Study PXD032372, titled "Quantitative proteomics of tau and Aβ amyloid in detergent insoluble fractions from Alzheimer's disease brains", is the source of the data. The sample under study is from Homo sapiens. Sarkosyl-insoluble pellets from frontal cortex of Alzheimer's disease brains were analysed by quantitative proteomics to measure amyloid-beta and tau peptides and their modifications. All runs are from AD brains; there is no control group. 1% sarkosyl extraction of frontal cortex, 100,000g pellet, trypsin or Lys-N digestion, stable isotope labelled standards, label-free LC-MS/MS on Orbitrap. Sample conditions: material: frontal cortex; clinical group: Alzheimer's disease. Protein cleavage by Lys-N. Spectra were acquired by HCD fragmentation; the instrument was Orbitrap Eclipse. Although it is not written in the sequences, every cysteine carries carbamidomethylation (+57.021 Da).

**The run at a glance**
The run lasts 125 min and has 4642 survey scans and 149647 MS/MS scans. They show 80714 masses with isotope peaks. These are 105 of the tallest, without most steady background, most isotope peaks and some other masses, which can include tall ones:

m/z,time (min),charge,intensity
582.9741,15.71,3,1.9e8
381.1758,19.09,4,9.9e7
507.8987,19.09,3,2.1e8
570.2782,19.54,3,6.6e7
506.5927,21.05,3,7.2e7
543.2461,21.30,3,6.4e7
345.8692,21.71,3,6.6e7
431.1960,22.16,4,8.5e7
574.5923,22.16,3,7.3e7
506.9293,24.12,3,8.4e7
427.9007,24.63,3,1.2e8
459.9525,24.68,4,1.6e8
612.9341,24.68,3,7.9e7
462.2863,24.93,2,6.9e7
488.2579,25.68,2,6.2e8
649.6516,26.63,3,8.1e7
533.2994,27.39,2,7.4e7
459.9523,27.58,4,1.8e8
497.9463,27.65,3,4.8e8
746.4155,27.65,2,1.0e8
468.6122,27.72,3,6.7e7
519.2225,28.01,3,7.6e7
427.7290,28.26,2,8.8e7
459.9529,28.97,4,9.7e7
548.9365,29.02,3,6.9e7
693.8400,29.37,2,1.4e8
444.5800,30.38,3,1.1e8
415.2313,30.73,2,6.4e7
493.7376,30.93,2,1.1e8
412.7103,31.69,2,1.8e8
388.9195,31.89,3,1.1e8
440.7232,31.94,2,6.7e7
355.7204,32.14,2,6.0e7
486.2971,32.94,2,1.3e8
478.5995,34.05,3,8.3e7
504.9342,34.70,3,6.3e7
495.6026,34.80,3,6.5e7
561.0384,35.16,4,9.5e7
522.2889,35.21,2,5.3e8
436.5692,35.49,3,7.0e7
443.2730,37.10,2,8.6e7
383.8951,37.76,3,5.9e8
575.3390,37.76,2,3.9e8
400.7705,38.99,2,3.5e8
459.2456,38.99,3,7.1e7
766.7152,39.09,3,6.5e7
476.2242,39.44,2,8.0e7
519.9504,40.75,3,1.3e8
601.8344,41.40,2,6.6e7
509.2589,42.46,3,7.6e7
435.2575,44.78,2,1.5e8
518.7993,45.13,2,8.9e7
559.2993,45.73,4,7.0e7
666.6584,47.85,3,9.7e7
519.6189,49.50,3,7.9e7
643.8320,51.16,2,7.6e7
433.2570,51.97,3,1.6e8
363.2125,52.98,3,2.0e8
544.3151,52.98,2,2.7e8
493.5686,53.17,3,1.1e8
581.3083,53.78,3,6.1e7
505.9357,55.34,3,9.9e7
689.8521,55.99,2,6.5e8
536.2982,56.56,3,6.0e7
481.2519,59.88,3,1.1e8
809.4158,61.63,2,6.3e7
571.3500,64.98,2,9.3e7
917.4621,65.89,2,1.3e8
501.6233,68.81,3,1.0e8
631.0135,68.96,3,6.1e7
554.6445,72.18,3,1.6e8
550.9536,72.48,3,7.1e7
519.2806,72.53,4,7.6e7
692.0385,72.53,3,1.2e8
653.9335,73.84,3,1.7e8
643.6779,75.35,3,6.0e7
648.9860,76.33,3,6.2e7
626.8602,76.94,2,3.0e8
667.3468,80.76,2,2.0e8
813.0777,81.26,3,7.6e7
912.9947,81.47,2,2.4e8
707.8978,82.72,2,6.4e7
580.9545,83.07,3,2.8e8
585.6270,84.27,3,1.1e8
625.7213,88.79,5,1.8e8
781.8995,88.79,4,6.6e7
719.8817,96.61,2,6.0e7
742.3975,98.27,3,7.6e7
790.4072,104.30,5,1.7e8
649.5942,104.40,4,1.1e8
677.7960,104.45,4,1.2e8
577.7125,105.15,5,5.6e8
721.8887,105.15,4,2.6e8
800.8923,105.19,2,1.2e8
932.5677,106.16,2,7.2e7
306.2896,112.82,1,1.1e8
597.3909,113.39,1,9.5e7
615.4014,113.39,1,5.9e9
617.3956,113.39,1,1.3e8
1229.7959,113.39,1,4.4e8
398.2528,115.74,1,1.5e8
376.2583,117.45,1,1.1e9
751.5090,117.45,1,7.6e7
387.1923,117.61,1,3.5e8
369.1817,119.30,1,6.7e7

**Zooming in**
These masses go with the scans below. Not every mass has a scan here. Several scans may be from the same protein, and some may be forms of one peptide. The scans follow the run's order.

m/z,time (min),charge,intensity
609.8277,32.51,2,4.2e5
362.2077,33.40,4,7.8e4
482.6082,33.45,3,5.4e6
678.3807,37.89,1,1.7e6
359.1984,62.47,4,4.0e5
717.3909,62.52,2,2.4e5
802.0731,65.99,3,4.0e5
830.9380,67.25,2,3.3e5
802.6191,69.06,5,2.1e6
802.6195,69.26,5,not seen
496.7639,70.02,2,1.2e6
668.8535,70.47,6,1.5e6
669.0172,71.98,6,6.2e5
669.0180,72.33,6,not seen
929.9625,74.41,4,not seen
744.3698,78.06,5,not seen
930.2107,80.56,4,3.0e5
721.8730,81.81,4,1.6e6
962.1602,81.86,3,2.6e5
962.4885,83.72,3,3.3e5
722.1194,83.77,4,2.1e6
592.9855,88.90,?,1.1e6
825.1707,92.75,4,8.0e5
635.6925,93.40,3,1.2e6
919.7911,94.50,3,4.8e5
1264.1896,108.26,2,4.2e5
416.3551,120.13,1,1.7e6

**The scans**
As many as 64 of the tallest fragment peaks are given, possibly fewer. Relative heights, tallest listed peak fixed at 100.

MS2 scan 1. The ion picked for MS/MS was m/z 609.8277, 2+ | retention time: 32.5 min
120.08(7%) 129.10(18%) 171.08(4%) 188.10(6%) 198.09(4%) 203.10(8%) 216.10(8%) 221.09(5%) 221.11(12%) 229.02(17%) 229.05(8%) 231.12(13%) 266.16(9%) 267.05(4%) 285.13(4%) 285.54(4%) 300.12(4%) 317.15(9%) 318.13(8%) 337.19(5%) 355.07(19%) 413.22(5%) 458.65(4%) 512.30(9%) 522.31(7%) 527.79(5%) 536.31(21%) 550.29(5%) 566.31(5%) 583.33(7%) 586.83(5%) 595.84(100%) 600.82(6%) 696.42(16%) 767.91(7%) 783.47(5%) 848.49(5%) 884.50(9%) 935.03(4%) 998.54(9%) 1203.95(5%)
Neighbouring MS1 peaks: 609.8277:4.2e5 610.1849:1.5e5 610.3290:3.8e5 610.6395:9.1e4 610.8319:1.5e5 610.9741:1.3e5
Fragment ions:
120.08 → F immonium
203.10 → y2-H2O
221.11 → y2
266.16 → b2
317.15 → y3-H2O
318.13 → y3-NH3
413.22 → b3
512.30 → b4
566.31 → b5-NH3
583.33 → b5
600.82 → parent-H2O^2
696.42 → b6
884.50 → b8
998.54 → b9
Hits:
1. KHFVALSTNTT, secure
From: Glucose-6-phosphate isomerase (GPI, P06744)

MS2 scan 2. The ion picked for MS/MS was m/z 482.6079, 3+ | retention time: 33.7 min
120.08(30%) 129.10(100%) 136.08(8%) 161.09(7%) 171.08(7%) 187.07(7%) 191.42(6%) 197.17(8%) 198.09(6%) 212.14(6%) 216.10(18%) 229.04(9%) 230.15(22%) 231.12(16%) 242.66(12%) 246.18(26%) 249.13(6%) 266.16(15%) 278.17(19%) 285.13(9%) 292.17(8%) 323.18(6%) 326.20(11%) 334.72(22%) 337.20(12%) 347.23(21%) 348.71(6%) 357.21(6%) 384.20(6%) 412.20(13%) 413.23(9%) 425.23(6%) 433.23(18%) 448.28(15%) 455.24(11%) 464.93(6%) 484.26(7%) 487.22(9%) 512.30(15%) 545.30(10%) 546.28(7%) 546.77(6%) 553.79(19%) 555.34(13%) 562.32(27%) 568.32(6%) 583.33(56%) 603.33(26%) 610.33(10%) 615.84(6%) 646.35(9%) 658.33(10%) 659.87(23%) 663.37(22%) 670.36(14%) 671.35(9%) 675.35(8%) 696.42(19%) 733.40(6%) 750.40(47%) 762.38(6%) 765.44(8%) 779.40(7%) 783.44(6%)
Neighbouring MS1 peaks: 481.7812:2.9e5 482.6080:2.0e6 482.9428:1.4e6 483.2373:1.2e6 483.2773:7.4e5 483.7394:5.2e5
Compared with scan 1, the neutral mass is about 227.16 Da heavier. The peaks in common include that scan's b2, b3, b4, b5 and b6. Shifted by that mass: that scan's y2 to 448.28 (y4 here).
Fragment ions:
120.08 → F immonium
246.18 → y2
249.13 → b2-NH3
266.16 → b2
292.17 → b5^2
323.18 → y6-H2O^2
347.23 → y3
348.71 → b6^2
413.23 → b3
448.28 → y4
455.24 → internal HFVA
512.30 → b4
545.30 → y5-NH3
555.34 → a5
562.32 → y5
583.33 → b5
646.35 → y6-NH3
663.37 → y6
696.42 → b6
750.40 → y7
765.44 → b7-H2O
783.44 → b7
Hits:
1. KHFVALSTNTTKV, secure
From: Glucose-6-phosphate isomerase (GPI, P06744)

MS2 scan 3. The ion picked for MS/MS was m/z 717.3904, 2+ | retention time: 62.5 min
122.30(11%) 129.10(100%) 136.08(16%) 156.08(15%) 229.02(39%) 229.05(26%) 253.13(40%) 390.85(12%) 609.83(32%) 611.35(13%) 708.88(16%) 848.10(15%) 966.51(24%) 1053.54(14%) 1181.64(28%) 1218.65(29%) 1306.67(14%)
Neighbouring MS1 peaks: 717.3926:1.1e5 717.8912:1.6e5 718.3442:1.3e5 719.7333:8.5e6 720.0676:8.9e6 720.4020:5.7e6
Fragment ions:
156.08 → y1
253.13 → y2
609.83 → y10^2
708.88 → parent-NH3^2
1181.64 → b10
1218.65 → y10
Hits:
1. KSPEDLERLLPH, probable
From: Glucose-6-phosphate isomerase (GPI, P06744)

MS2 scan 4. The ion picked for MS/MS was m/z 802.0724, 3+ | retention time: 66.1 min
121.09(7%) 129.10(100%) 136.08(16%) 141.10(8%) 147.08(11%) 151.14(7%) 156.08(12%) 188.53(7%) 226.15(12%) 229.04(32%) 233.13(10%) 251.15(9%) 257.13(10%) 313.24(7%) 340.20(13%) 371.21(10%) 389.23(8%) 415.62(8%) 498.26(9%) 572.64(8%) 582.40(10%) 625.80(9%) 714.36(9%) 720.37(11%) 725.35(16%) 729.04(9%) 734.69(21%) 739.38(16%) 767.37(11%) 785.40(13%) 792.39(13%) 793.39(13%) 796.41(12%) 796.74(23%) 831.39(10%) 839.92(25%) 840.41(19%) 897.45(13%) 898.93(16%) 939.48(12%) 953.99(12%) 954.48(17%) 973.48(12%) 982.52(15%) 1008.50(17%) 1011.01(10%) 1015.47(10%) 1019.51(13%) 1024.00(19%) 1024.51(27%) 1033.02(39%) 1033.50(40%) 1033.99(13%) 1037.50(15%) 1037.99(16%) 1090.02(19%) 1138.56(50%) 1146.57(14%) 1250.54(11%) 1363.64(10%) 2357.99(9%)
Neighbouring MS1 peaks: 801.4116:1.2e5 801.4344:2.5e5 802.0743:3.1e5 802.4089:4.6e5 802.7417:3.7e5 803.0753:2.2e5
Fragment ions:
136.08 → Y immonium
226.15 → b2
340.20 → y3
371.21 → b3-H2O
389.23 → b3
498.26 → y5
739.38 → b13^2
796.41 → parent-NH3^3
796.74 → parent-NH3^3+i
839.92 → b15^2
840.41 → y8
953.99 → b17^2
954.48 → b17^2+i
973.48 → b18-H2O^2
1008.50 → y19^2
1024.00 → b19-H2O^2
1024.51 → b19-NH3^2
1033.02 → b19^2
1090.02 → y20^2
1138.56 → y21^2
Hits:
1. KPYSSGGPRVWYVSNIDGTHIA, probable
From: Glucose-6-phosphate isomerase (GPI, P06744)

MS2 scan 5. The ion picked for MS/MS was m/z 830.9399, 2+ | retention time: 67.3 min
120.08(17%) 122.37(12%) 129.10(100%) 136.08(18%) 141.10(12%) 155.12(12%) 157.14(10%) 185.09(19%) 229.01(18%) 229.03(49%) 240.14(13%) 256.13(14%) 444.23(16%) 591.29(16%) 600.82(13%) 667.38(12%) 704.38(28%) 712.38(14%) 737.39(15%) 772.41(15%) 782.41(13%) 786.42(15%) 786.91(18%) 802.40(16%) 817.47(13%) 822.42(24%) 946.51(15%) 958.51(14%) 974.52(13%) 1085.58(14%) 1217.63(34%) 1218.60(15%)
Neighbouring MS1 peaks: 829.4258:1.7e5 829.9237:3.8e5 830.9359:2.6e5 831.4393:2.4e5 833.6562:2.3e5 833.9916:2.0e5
Fragment ions:
120.08 → F immonium
240.14 → b2-H2O
591.29 → b4
600.82 → b10-NH3^2
704.38 → b5
786.42 → b14^2
822.42 → parent-NH3^2
974.52 → b8
1085.58 → b9-NH3
1217.63 → b10
Hits:
1. KEWFLQAAKDPSAVA, probable
From: Glucose-6-phosphate isomerase (GPI, P06744)

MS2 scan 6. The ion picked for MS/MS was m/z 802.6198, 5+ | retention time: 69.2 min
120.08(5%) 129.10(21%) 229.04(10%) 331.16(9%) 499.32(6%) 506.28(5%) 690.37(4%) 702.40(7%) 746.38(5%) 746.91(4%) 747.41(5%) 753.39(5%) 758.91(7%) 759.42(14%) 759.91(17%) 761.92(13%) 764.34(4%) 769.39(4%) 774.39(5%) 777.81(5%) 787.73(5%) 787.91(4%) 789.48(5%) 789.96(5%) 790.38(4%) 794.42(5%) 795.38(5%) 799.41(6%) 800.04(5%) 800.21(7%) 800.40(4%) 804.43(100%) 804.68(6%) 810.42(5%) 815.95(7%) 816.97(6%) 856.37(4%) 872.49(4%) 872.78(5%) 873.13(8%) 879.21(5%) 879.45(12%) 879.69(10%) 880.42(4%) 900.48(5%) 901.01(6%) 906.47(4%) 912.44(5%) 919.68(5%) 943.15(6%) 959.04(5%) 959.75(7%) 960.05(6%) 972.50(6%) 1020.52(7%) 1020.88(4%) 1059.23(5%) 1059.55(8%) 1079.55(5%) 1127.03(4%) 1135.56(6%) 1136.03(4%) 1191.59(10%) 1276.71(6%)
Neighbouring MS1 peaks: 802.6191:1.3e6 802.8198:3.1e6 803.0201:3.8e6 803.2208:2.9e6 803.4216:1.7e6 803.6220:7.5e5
Fragment ions:
120.08 → F immonium
129.10 → b2^2
499.32 → b4
759.42 → y12^2
815.95 → y13^2
872.49 → y14^2
901.01 → y15^2
Hits:
1. KKIEPELDGSAQVTSHDASTNGLIN[+0.9840]FIKQQREARVQ, outside chance
2. KKIEPELDGSAQVTSHDASTNGLINFIKQ[+0.9840]QREARVQ, outside chance
3. KKIEPELDGSAQVTSHDASTNGLINFIKQQ[+0.9840]REARVQ, outside chance
From: Glucose-6-phosphate isomerase (GPI, P06744), if the peptide is right

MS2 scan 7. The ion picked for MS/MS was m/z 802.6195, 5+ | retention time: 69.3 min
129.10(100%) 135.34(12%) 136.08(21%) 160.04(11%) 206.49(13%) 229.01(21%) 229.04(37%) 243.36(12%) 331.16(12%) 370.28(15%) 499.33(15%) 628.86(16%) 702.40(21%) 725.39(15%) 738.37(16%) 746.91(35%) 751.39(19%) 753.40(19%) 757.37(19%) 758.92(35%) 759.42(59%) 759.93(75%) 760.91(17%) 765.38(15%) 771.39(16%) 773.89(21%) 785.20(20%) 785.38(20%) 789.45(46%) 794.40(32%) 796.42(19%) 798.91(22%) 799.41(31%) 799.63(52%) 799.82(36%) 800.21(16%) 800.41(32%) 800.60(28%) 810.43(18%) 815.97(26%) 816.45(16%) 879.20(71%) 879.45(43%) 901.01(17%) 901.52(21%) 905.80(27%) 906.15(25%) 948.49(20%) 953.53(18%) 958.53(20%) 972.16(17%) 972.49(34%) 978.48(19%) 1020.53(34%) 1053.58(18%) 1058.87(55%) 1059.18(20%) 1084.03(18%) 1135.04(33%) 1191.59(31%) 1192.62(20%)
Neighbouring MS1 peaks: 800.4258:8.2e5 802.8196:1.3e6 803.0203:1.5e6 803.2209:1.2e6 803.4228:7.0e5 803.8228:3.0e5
Fragment ions:
129.10 → b2^2
370.28 → b3
499.33 → b4
628.86 → y10^2
702.40 → y11^2
725.39 → y19^3
759.42 → y12^2
759.93 → y12^2+i
815.97 → y13^2
901.01 → y15^2
953.53 → b8
Hits:
1. KKIEPELDGSAQVTSHDASTNGLINFIKQ[+0.9840]QREARVQ, outside chance
2. KKIEPELDGSAQVTSHDASTNGLINFIKQQ[+0.9840]REARVQ, outside chance
3. KKIEPELDGSAQVTSHDASTNGLIN[+0.9840]FIKQQREARVQ, outside chance
4. KKIEPELDGSAQVTSHDASTNGLINFIKQQREARVQ[+0.9840], outside chance
From: Glucose-6-phosphate isomerase (GPI, P06744)

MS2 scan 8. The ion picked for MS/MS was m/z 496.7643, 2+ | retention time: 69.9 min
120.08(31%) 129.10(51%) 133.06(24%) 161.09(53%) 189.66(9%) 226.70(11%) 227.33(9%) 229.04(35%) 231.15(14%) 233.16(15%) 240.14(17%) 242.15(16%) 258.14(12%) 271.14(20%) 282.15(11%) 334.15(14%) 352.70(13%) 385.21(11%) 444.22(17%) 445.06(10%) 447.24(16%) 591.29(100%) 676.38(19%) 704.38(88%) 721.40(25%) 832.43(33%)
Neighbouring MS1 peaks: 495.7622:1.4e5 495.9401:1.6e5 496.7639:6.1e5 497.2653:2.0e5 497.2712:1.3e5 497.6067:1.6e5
Fragment ions:
120.08 → F immonium
161.09 → y2
240.14 → b2-H2O
242.15 → internal LQ
258.14 → b2
271.14 → y3-H2O
334.15 → internal WF
385.21 → y4-NH3
444.22 → b3
447.24 → internal WFL
591.29 → b4
676.38 → a5
704.38 → b5
832.43 → b6
Hits:
1. KEWFLQAA, secure
From: Glucose-6-phosphate isomerase (GPI, P06744)

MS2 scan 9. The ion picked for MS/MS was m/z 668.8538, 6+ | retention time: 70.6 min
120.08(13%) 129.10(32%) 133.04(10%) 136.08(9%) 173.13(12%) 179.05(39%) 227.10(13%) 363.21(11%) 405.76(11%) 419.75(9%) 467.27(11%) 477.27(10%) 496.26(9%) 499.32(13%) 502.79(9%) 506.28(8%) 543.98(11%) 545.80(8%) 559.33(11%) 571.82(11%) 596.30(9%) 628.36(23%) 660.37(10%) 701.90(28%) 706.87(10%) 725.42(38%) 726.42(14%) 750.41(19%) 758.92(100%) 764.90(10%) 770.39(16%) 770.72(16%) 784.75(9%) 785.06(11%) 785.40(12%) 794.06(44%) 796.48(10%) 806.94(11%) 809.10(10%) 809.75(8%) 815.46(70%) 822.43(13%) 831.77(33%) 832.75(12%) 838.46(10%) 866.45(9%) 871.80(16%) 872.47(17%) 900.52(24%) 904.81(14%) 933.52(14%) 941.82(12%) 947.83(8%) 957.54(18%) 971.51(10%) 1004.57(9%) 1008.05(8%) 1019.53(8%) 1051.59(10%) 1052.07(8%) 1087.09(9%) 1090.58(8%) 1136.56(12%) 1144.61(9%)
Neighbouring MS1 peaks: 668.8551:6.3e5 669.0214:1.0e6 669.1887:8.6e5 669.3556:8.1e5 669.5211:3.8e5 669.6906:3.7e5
Fragment ions:
120.08 → F immonium
129.10 → b2^2
227.10 → internal EP
363.21 → b6^2
419.75 → b7^2
477.27 → b8^2
499.32 → b4
506.28 → y12^3
543.98 → y13^3
571.82 → y9^2
628.36 → y10^2
701.90 → y11^2
725.42 → b6
750.41 → y12-NH3^2
758.92 → y12^2
806.94 → y13-NH3^2
809.10 → y21^3
815.46 → y13^2
900.52 → y15^2
904.81 → y24^3
957.54 → y16^2
1008.05 → y17^2
1087.09 → y19^2
1144.61 → y20^2
Hits:
1. KKIEPELDGSAQVTSHDASTNGLINFIKQQREARVQ, secure
From: Glucose-6-phosphate isomerase (GPI, P06744)

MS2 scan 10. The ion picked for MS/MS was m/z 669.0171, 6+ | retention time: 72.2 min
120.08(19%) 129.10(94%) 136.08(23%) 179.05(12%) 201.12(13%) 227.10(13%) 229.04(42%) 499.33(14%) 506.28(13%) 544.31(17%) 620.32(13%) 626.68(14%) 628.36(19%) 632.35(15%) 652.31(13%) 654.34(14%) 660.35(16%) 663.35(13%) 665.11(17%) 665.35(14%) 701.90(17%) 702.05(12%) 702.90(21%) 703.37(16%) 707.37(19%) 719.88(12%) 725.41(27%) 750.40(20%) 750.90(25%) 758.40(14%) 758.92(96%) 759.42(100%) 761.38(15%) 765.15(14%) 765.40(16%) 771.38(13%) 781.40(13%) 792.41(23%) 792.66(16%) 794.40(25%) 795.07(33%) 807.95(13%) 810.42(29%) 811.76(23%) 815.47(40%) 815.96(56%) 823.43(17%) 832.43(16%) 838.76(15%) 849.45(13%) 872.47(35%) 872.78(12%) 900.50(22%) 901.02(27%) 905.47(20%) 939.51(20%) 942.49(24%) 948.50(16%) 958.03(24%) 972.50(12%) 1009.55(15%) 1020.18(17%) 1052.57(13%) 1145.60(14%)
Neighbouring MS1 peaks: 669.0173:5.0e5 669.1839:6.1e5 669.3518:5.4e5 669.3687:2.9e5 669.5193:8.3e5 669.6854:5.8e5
Fragment ions:
120.08 → F immonium
129.10 → b2^2
499.33 → b4
506.28 → y12^3
628.36 → y10^2
701.90 → y11^2
725.41 → b6
750.40 → y12-NH3^2
758.92 → y12^2
759.42 → y12^2+i
792.41 → b15^2
815.47 → y13^2
900.50 → y15^2
958.03 → y16^2
Hits:
1. KKIEPELDGSAQVTSHDASTN[+0.9840]GLINFIKQQREARVQ, uncertain
2. KKIEPELDGSAQVTSHDASTNGLIN[+0.9840]FIKQQREARVQ, uncertain
From: Glucose-6-phosphate isomerase (GPI, P06744)

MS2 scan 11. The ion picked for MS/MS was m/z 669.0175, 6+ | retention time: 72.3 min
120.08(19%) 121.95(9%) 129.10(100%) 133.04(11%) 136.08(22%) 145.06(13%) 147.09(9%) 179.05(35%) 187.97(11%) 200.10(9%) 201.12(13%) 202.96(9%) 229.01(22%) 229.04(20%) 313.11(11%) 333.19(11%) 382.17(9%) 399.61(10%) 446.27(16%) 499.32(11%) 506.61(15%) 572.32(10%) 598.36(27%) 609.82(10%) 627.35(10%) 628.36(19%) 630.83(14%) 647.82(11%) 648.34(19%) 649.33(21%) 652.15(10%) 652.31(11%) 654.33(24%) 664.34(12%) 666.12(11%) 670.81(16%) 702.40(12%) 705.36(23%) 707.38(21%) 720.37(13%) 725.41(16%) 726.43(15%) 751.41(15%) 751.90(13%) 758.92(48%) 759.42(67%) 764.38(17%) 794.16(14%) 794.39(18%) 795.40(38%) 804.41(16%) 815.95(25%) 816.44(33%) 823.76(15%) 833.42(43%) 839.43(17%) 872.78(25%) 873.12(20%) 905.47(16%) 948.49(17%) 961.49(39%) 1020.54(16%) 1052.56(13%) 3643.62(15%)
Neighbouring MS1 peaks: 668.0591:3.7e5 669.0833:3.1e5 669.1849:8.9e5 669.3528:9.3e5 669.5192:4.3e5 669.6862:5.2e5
Fragment ions:
120.08 → F immonium
129.10 → b2^2
499.32 → b4
506.61 → y12^3
572.32 → y9^2
702.40 → y11^2
725.41 → b6
759.42 → y12^2
815.95 → y13^2
Hits:
1. KKIEPELDGSAQVTSHDASTNGLINFIKQ[+0.9840]QREARVQ, outside chance
2. KKIEPELDGSAQVTSHDASTNGLINFIKQQ[+0.9840]REARVQ, outside chance
From: Glucose-6-phosphate isomerase (GPI, P06744), if the peptide is right

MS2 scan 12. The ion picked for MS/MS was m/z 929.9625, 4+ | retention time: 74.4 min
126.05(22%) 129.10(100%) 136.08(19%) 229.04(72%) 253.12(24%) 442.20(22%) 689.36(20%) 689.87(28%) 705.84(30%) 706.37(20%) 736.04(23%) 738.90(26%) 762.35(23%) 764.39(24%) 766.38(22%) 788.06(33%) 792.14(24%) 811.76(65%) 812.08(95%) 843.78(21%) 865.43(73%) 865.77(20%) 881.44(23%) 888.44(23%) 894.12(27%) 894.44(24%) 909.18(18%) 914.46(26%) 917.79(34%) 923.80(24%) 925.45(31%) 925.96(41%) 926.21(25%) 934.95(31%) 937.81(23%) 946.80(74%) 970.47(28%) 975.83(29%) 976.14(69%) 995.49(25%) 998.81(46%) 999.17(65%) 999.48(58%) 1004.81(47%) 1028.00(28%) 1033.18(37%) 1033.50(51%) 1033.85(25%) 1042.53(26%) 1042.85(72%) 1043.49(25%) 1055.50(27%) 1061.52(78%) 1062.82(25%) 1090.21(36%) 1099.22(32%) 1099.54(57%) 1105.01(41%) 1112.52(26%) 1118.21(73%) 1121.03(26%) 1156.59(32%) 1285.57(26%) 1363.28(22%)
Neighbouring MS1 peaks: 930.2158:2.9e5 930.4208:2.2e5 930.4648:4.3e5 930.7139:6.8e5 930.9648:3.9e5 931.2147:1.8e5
Fragment ions:
136.08 → Y immonium
442.20 → y4
689.36 → b13^2
689.87 → b13^2+i
738.90 → b14^2
881.44 → b8
925.45 → parent-H2O^4
925.96 → y17-H2O^2
934.95 → y17^2
999.48 → y18^2
1028.00 → y19^2
1112.52 → y20-NH3^2
1121.03 → y20^2
Hits:
1. KSGTRVDHQTGPIVWGEPGTNGQHAFYQLIHQGT, uncertain
From: Glucose-6-phosphate isomerase (GPI, P06744), if the peptide is right

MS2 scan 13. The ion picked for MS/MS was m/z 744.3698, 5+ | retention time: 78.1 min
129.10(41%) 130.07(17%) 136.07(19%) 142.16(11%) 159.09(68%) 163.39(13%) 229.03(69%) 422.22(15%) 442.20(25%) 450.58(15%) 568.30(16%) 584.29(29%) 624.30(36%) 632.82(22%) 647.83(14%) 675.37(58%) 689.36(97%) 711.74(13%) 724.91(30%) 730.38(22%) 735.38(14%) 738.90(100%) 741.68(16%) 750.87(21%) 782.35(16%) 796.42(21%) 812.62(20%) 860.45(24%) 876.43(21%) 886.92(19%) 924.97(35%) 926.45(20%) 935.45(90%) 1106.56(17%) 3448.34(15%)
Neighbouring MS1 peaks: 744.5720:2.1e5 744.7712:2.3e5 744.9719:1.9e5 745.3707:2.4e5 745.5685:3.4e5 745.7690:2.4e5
Fragment ions:
136.07 → Y immonium
159.09 → W immonium
442.20 → y4
584.29 → b11^2
624.30 → b12-NH3^2
632.82 → b12^2
689.36 → b13^2
730.38 → b14-NH3^2
738.90 → b14^2
796.42 → y7
860.45 → b16^2
886.92 → y16^2
924.97 → b17^2
935.45 → y17^2
1106.56 → y9
Hits:
1. KSGTRVDHQTGPIVWGEPGTN[+0.9840]GQHAFYQLIHQGT, favoured
2. KSGTRVDHQTGPIVWGEPGTNGQ[+0.9840]HAFYQLIHQGT, outside chance
From: Glucose-6-phosphate isomerase (GPI, P06744)

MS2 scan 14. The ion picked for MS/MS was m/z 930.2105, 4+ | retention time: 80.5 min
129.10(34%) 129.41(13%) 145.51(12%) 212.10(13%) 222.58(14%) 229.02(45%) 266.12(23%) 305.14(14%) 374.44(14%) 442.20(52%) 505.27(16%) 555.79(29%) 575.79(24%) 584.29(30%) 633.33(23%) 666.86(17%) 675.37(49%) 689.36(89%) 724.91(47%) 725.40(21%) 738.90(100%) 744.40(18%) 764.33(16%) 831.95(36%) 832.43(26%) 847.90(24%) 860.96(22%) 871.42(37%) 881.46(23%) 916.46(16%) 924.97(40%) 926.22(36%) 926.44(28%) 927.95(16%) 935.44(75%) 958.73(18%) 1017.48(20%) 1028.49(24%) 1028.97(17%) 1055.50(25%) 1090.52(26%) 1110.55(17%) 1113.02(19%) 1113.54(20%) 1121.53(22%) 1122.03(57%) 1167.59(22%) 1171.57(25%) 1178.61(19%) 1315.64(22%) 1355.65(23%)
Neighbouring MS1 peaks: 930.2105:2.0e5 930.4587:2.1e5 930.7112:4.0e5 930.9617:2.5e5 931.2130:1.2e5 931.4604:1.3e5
Fragment ions:
266.12 → internal HQ
305.14 → y3
442.20 → y4
505.27 → b9^2
555.79 → b10^2
575.79 → b11-NH3^2
584.29 → b11^2
689.36 → b13^2
738.90 → b14^2
744.40 → b7
831.95 → b15^2
871.42 → b25^3
881.46 → b8
916.46 → b17-NH3^2
924.97 → b17^2
926.44 → y17-H2O^2
935.44 → y17^2
1017.48 → b28^3
1028.49 → y19^2
1110.55 → b10
1113.02 → y20-NH3^2
1121.53 → y20^2
1122.03 → y20^2+i
1167.59 → b11
Hits:
1. KSGTRVDHQTGPIVWGEPGTN[+0.9840]GQHAFYQLIHQGT, uncertain
2. KSGTRVDHQTGPIVWGEPGTNGQHAFYQ[+0.9840]LIHQGT, outside chance
From: Glucose-6-phosphate isomerase (GPI, P06744), if the peptide is right

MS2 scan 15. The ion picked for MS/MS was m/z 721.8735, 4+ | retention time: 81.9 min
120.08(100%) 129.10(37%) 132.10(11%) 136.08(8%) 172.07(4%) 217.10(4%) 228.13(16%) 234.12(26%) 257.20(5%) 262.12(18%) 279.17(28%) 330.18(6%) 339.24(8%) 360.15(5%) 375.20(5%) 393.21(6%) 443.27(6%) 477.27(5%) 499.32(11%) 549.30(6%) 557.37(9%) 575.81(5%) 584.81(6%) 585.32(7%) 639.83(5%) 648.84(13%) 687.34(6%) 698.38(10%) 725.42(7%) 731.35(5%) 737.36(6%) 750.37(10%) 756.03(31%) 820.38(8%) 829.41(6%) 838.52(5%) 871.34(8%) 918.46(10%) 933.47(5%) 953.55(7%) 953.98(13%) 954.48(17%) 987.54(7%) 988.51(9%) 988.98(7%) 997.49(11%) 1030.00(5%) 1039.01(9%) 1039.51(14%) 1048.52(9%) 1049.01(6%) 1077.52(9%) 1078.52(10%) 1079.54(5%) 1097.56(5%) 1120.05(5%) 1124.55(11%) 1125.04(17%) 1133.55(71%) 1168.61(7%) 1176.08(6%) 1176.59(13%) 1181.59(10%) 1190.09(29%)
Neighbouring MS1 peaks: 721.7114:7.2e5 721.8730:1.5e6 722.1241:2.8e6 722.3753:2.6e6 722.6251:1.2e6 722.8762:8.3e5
Relative to scan 9, the neutral mass is about 1123.61 Da lighter. Recurring here: scan 9's b2^2, b4, b6 and b8^2.
Fragment ions:
120.08 → F immonium
129.10 → b2^2
132.10 → y1
172.07 → internal NG
228.13 → internal QV
234.12 → internal NF-CO
257.20 → b2
262.12 → internal NF
279.17 → y2
360.15 → internal STNG
375.20 → y3-H2O
393.21 → y3
477.27 → b8^2
499.32 → b4
549.30 → b10^2
575.81 → b11-H2O^2
584.81 → b11^2
585.32 → b11^2+i
648.84 → b12^2
698.38 → b13^2
725.42 → b6
756.03 → b22^3
918.46 → b17^2
953.98 → b18^2
954.48 → b18^2+i
988.98 → b19-NH3^2
997.49 → b19^2
1039.01 → b20-H2O^2
1039.51 → b20-NH3^2
1124.55 → b22-H2O^2
1125.04 → b22-NH3^2
1133.55 → b22^2
1168.61 → b11
1181.59 → b23-NH3^2
1190.09 → b23^2
Hits:
1. KKIEPELDGSAQVTSHDASTNGLINFI, secure
From: Glucose-6-phosphate isomerase (GPI, P06744)

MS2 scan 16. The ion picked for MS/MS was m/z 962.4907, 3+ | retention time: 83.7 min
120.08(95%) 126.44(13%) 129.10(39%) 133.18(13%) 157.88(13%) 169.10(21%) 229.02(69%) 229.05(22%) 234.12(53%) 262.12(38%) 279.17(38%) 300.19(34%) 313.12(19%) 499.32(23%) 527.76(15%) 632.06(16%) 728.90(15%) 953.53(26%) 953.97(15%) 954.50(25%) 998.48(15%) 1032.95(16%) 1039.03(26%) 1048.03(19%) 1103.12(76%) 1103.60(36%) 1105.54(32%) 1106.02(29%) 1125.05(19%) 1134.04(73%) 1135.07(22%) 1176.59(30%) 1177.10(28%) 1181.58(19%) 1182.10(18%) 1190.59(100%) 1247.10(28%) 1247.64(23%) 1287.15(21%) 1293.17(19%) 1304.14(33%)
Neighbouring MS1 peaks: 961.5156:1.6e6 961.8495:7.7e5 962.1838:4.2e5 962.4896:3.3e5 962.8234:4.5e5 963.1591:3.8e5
Relative to scan 15, the neutral mass is about 0.99 Da heavier. Recurring here: scan 15's b2^2, b4, b18^2 and y2. Shifted by that mass, divided by the ion's charge: scan 15's b22^2 to 1134.04, b23^2 to 1190.59.
Fragment ions:
120.08 → F immonium
129.10 → b2^2
234.12 → internal NF-CO
262.12 → internal NF
279.17 → y2
499.32 → b4
953.53 → b8
953.97 → b18^2
1039.03 → b20-H2O^2
1048.03 → b20^2
1105.54 → b21^2
1125.05 → b22-H2O^2
1134.04 → b22^2
1181.58 → b23-H2O^2
1190.59 → b23^2
1247.10 → b24^2
1304.14 → b25^2
Hits:
1. KKIEPELDGSAQVTSHDASTN[+0.9840]GLINFI, favoured
From: Glucose-6-phosphate isomerase (GPI, P06744), if the peptide is right

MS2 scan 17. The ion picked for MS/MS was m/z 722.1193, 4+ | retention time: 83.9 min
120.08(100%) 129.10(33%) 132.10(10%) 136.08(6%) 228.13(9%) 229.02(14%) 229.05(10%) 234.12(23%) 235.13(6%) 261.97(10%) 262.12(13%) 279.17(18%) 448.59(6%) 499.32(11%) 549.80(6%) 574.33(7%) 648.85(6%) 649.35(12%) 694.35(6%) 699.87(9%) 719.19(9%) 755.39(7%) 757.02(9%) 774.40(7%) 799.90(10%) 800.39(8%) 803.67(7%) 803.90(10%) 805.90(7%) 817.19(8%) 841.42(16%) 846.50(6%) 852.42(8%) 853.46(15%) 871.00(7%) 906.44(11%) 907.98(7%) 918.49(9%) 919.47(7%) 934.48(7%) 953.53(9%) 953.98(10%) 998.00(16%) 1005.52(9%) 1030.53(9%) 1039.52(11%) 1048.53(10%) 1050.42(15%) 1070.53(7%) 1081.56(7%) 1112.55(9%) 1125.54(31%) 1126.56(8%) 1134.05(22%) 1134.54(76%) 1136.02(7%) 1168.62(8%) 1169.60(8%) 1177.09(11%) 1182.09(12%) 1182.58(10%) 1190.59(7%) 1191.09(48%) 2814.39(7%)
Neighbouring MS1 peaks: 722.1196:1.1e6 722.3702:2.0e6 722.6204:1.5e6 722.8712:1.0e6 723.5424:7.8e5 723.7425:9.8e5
Compared with scan 15, this peptide measures about 0.98 Da heavier. Recurring here: that scan's b2^2, b4, b11, b12^2, b18^2, y1 and y2. Moved by the same mass, divided by the ion's charge: scan 15's b22^2 to 1134.05, b23^2 to 1190.59.
Fragment ions:
120.08 → F immonium
129.10 → b2^2
132.10 → y1
279.17 → y2
499.32 → b4
648.85 → b12^2
774.40 → y7-NH3
852.42 → b16-NH3^2
953.53 → b8
953.98 → b18^2
1039.52 → b20-NH3^2
1125.54 → b22-NH3^2
1134.05 → b22^2
1168.62 → b11
1182.09 → b23-NH3^2
1190.59 → b23^2
Hits:
1. KKIEPELDGSAQVTSHDASTN[+0.9840]GLINFI, probable
From: Glucose-6-phosphate isomerase (GPI, P06744)

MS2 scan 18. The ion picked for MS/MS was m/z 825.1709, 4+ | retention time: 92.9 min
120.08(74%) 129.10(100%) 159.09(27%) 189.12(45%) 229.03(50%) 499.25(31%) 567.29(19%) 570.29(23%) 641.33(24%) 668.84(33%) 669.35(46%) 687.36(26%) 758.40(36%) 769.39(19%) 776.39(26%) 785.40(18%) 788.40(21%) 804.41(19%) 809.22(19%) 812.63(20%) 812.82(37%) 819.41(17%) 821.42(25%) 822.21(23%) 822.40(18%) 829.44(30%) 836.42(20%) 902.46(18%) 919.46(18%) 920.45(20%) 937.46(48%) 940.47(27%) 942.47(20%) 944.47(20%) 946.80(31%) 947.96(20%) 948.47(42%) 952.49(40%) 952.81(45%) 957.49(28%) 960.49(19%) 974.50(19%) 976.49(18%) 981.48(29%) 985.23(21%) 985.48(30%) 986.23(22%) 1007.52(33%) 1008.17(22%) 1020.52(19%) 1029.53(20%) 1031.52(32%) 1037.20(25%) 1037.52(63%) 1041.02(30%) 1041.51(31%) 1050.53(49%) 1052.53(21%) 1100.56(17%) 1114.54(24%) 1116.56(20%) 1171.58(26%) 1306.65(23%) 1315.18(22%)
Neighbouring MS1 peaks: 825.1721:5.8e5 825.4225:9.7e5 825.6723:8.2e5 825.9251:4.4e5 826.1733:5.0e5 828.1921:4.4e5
Fragment ions:
120.08 → F immonium
159.09 → W immonium
189.12 → y2
567.29 → b10-H2O^2
668.84 → b12^2
669.35 → y7-H2O
687.36 → y7
758.40 → y8
819.41 → b15^2
821.42 → y23^3
829.44 → y9
836.42 → b7
919.46 → b8-H2O
920.45 → b8-NH3
937.46 → b8
940.47 → y10-NH3
947.96 → b17^2
957.49 → y10
974.50 → y27^3
981.48 → y18^2
1037.20 → b28^3
1041.02 → b18^2
1050.53 → b9
1114.54 → b19^2
Hits:
1. KTFTTQETITNAETAKEWFLQAAKDPSAVA, probable
From: Glucose-6-phosphate isomerase (GPI, P06744)

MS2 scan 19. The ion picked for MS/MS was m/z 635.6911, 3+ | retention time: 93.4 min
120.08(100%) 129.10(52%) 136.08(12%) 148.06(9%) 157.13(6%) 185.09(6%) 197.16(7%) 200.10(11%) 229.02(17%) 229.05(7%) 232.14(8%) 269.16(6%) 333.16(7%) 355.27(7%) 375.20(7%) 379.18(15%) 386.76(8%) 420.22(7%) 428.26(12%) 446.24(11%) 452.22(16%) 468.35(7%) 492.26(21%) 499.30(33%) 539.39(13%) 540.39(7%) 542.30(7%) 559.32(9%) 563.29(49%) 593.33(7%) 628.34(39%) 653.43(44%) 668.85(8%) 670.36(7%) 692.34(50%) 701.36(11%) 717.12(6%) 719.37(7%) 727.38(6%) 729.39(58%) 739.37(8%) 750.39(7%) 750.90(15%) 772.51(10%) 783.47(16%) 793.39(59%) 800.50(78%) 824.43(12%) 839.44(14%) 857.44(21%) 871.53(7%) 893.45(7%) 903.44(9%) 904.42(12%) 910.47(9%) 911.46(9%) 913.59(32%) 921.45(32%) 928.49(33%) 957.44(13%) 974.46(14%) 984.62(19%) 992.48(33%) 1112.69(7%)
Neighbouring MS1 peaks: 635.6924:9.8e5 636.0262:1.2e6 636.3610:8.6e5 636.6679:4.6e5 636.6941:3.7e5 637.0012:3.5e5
Fragment ions:
120.08 → F immonium
200.10 → internal AQ
232.14 → y2
355.27 → b3
375.20 → internal NFL
379.18 → y3
428.26 → y4-CH4SO
446.24 → internal LANF
452.22 → y8-H2O^2
468.35 → b4
492.26 → y4
499.30 → y5-CH4SO
539.39 → b5
563.29 → y5
628.34 → y6-CH4SO
653.43 → b6
692.34 → y6
729.39 → y7-CH4SO
772.51 → a7
783.47 → b7-NH3
793.39 → y7
800.50 → b7
903.44 → y8-H2O
904.42 → y8-NH3
913.59 → b8
921.45 → y8
928.49 → y9-CH4SO
974.46 → y9-H2O
984.62 → b9
992.48 → y9
1112.69 → b10
Hits:
1. KILLANFLAQTEALM[+15.9949]RG, secure
From: Glucose-6-phosphate isomerase (GPI, P06744)

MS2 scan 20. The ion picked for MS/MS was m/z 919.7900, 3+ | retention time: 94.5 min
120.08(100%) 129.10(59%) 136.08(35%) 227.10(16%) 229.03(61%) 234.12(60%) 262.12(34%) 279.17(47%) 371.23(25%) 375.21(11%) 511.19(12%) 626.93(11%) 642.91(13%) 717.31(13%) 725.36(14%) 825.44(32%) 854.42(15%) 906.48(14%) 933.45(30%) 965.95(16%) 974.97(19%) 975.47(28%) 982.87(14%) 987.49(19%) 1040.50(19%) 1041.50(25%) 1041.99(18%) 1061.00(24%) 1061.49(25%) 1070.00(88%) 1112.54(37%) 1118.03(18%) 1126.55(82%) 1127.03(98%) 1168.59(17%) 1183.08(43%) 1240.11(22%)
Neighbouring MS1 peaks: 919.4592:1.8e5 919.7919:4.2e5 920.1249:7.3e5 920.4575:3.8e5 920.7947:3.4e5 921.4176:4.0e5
Relative to scan 17, this peptide measures about 128.10 Da lighter. The peaks in common include that scan's y2. Moved by the same mass, divided by the ion's charge: that scan's b4 to 371.23 (b3 here), b8 to 825.44 (b7 here), b22^2 to 1070.00 (b21^2 here), b23^2 to 1126.55 (b22^2 here).
Fragment ions:
120.08 → F immonium
227.10 → internal EP
234.12 → internal NF-CO
262.12 → internal NF
279.17 → y2
371.23 → b3
375.21 → y3-H2O
825.44 → b7
854.42 → b16^2
933.45 → b18^2
974.97 → b19-H2O^2
975.47 → b19-NH3^2
1041.50 → b20^2
1061.00 → b21-H2O^2
1061.49 → b21-NH3^2
1070.00 → b21^2
1118.03 → b22-NH3^2
1126.55 → b22^2
1168.59 → b11
1183.08 → b23^2
1240.11 → b24^2
Hits:
1. KIEPELDGSAQVTSHDASTN[+0.9840]GLINFI, probable
From: Glucose-6-phosphate isomerase (GPI, P06744)

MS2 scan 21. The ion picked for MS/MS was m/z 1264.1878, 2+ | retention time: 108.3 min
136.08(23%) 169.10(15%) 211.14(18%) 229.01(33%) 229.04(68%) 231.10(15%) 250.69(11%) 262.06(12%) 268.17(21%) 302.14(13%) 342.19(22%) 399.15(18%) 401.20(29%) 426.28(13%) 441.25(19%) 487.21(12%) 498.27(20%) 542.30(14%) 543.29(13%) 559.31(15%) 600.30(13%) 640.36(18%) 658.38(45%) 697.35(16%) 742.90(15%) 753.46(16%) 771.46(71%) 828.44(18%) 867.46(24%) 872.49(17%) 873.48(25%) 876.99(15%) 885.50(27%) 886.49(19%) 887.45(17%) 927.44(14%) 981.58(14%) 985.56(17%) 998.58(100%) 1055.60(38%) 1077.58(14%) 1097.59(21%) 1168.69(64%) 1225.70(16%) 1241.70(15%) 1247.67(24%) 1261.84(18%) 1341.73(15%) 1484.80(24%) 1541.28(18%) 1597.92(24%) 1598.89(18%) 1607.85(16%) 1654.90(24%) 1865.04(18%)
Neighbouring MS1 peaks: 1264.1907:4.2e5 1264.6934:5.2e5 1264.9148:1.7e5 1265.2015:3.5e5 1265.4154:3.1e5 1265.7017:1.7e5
Fragment ions:
211.14 → internal PL
231.10 → internal TE
268.17 → internal LGP
302.14 → internal TEA
342.19 → internal PLM
401.20 → internal VTEA
542.30 → internal PLMVT
559.31 → b5
640.36 → b6-H2O
658.38 → b6
742.90 → b15^2
753.46 → b7-H2O
771.46 → b7
867.46 → b18-H2O^2
873.48 → y8
885.50 → b8
998.58 → b9
1055.60 → b10
1168.69 → b11
1225.70 → b12
1484.80 → b15
1654.90 → b17
1865.04 → b19
Hits:
1. KTITDVINIGIGGSDLGPLMVTEAL, probable
From: Glucose-6-phosphate isomerase (GPI, P06744)

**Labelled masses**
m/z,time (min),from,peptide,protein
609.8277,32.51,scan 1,KHFVALSTNTT,GPI
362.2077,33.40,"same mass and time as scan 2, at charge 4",KHFVALSTNTTKV,GPI
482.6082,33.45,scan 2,KHFVALSTNTTKV,GPI
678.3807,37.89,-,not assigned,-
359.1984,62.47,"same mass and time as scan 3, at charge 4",KSPEDLERLLPH,GPI
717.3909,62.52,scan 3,KSPEDLERLLPH,GPI
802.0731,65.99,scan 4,KPYSSGGPRVWYVSNIDGTHIA,GPI
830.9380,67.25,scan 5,KEWFLQAAKDPSAVA,GPI
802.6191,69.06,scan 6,KKIEPELDGSAQVTSHDASTNGLIN[+0.9840]FIKQQREARVQ (only a guess),"GPI, if the peptide is right"
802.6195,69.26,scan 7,KKIEPELDGSAQVTSHDASTNGLINFIKQ[+0.9840]QREARVQ (site uncertain),GPI
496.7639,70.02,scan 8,KEWFLQAA,GPI
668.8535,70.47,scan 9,KKIEPELDGSAQVTSHDASTNGLINFIKQQREARVQ,GPI
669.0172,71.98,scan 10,KKIEPELDGSAQVTSHDASTN[+0.9840]GLINFIKQQREARVQ (site uncertain),GPI
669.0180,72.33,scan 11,KKIEPELDGSAQVTSHDASTNGLINFIKQ[+0.9840]QREARVQ (only a guess),"GPI, if the peptide is right"
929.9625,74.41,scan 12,KSGTRVDHQTGPIVWGEPGTNGQHAFYQLIHQGT (uncertain),"GPI, if the peptide is right"
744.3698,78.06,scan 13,KSGTRVDHQTGPIVWGEPGTN[+0.9840]GQHAFYQLIHQGT (site uncertain),GPI
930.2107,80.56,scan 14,KSGTRVDHQTGPIVWGEPGTN[+0.9840]GQHAFYQLIHQGT (uncertain),"GPI, if the peptide is right"
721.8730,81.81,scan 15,KKIEPELDGSAQVTSHDASTNGLINFI,GPI
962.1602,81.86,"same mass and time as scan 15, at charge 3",KKIEPELDGSAQVTSHDASTNGLINFI,GPI
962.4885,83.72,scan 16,KKIEPELDGSAQVTSHDASTN[+0.9840]GLINFI (uncertain),"GPI, if the peptide is right"
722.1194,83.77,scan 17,KKIEPELDGSAQVTSHDASTN[+0.9840]GLINFI,GPI
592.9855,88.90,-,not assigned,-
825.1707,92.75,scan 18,KTFTTQETITNAETAKEWFLQAAKDPSAVA,GPI
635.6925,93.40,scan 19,KILLANFLAQTEALM[+15.9949]RG,GPI
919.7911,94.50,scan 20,KIEPELDGSAQVTSHDASTN[+0.9840]GLINFI,GPI
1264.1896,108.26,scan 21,KTITDVINIGIGGSDLGPLMVTEAL,GPI
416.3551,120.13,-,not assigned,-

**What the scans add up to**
- Scans 1, 2, 3, 4, 5, 7, 8, 9, 10, 13, 15, 17, 18, 19, 20 and 21: 13 peptides of Glucose-6-phosphate isomerase (GPI, P06744). These scans cover residues 147-193, 211-253, 366-399, 423-439, 454-465 and 523-558 of its 558 residues. Scans 6, 11, 12, 14 and 16 may belong here too.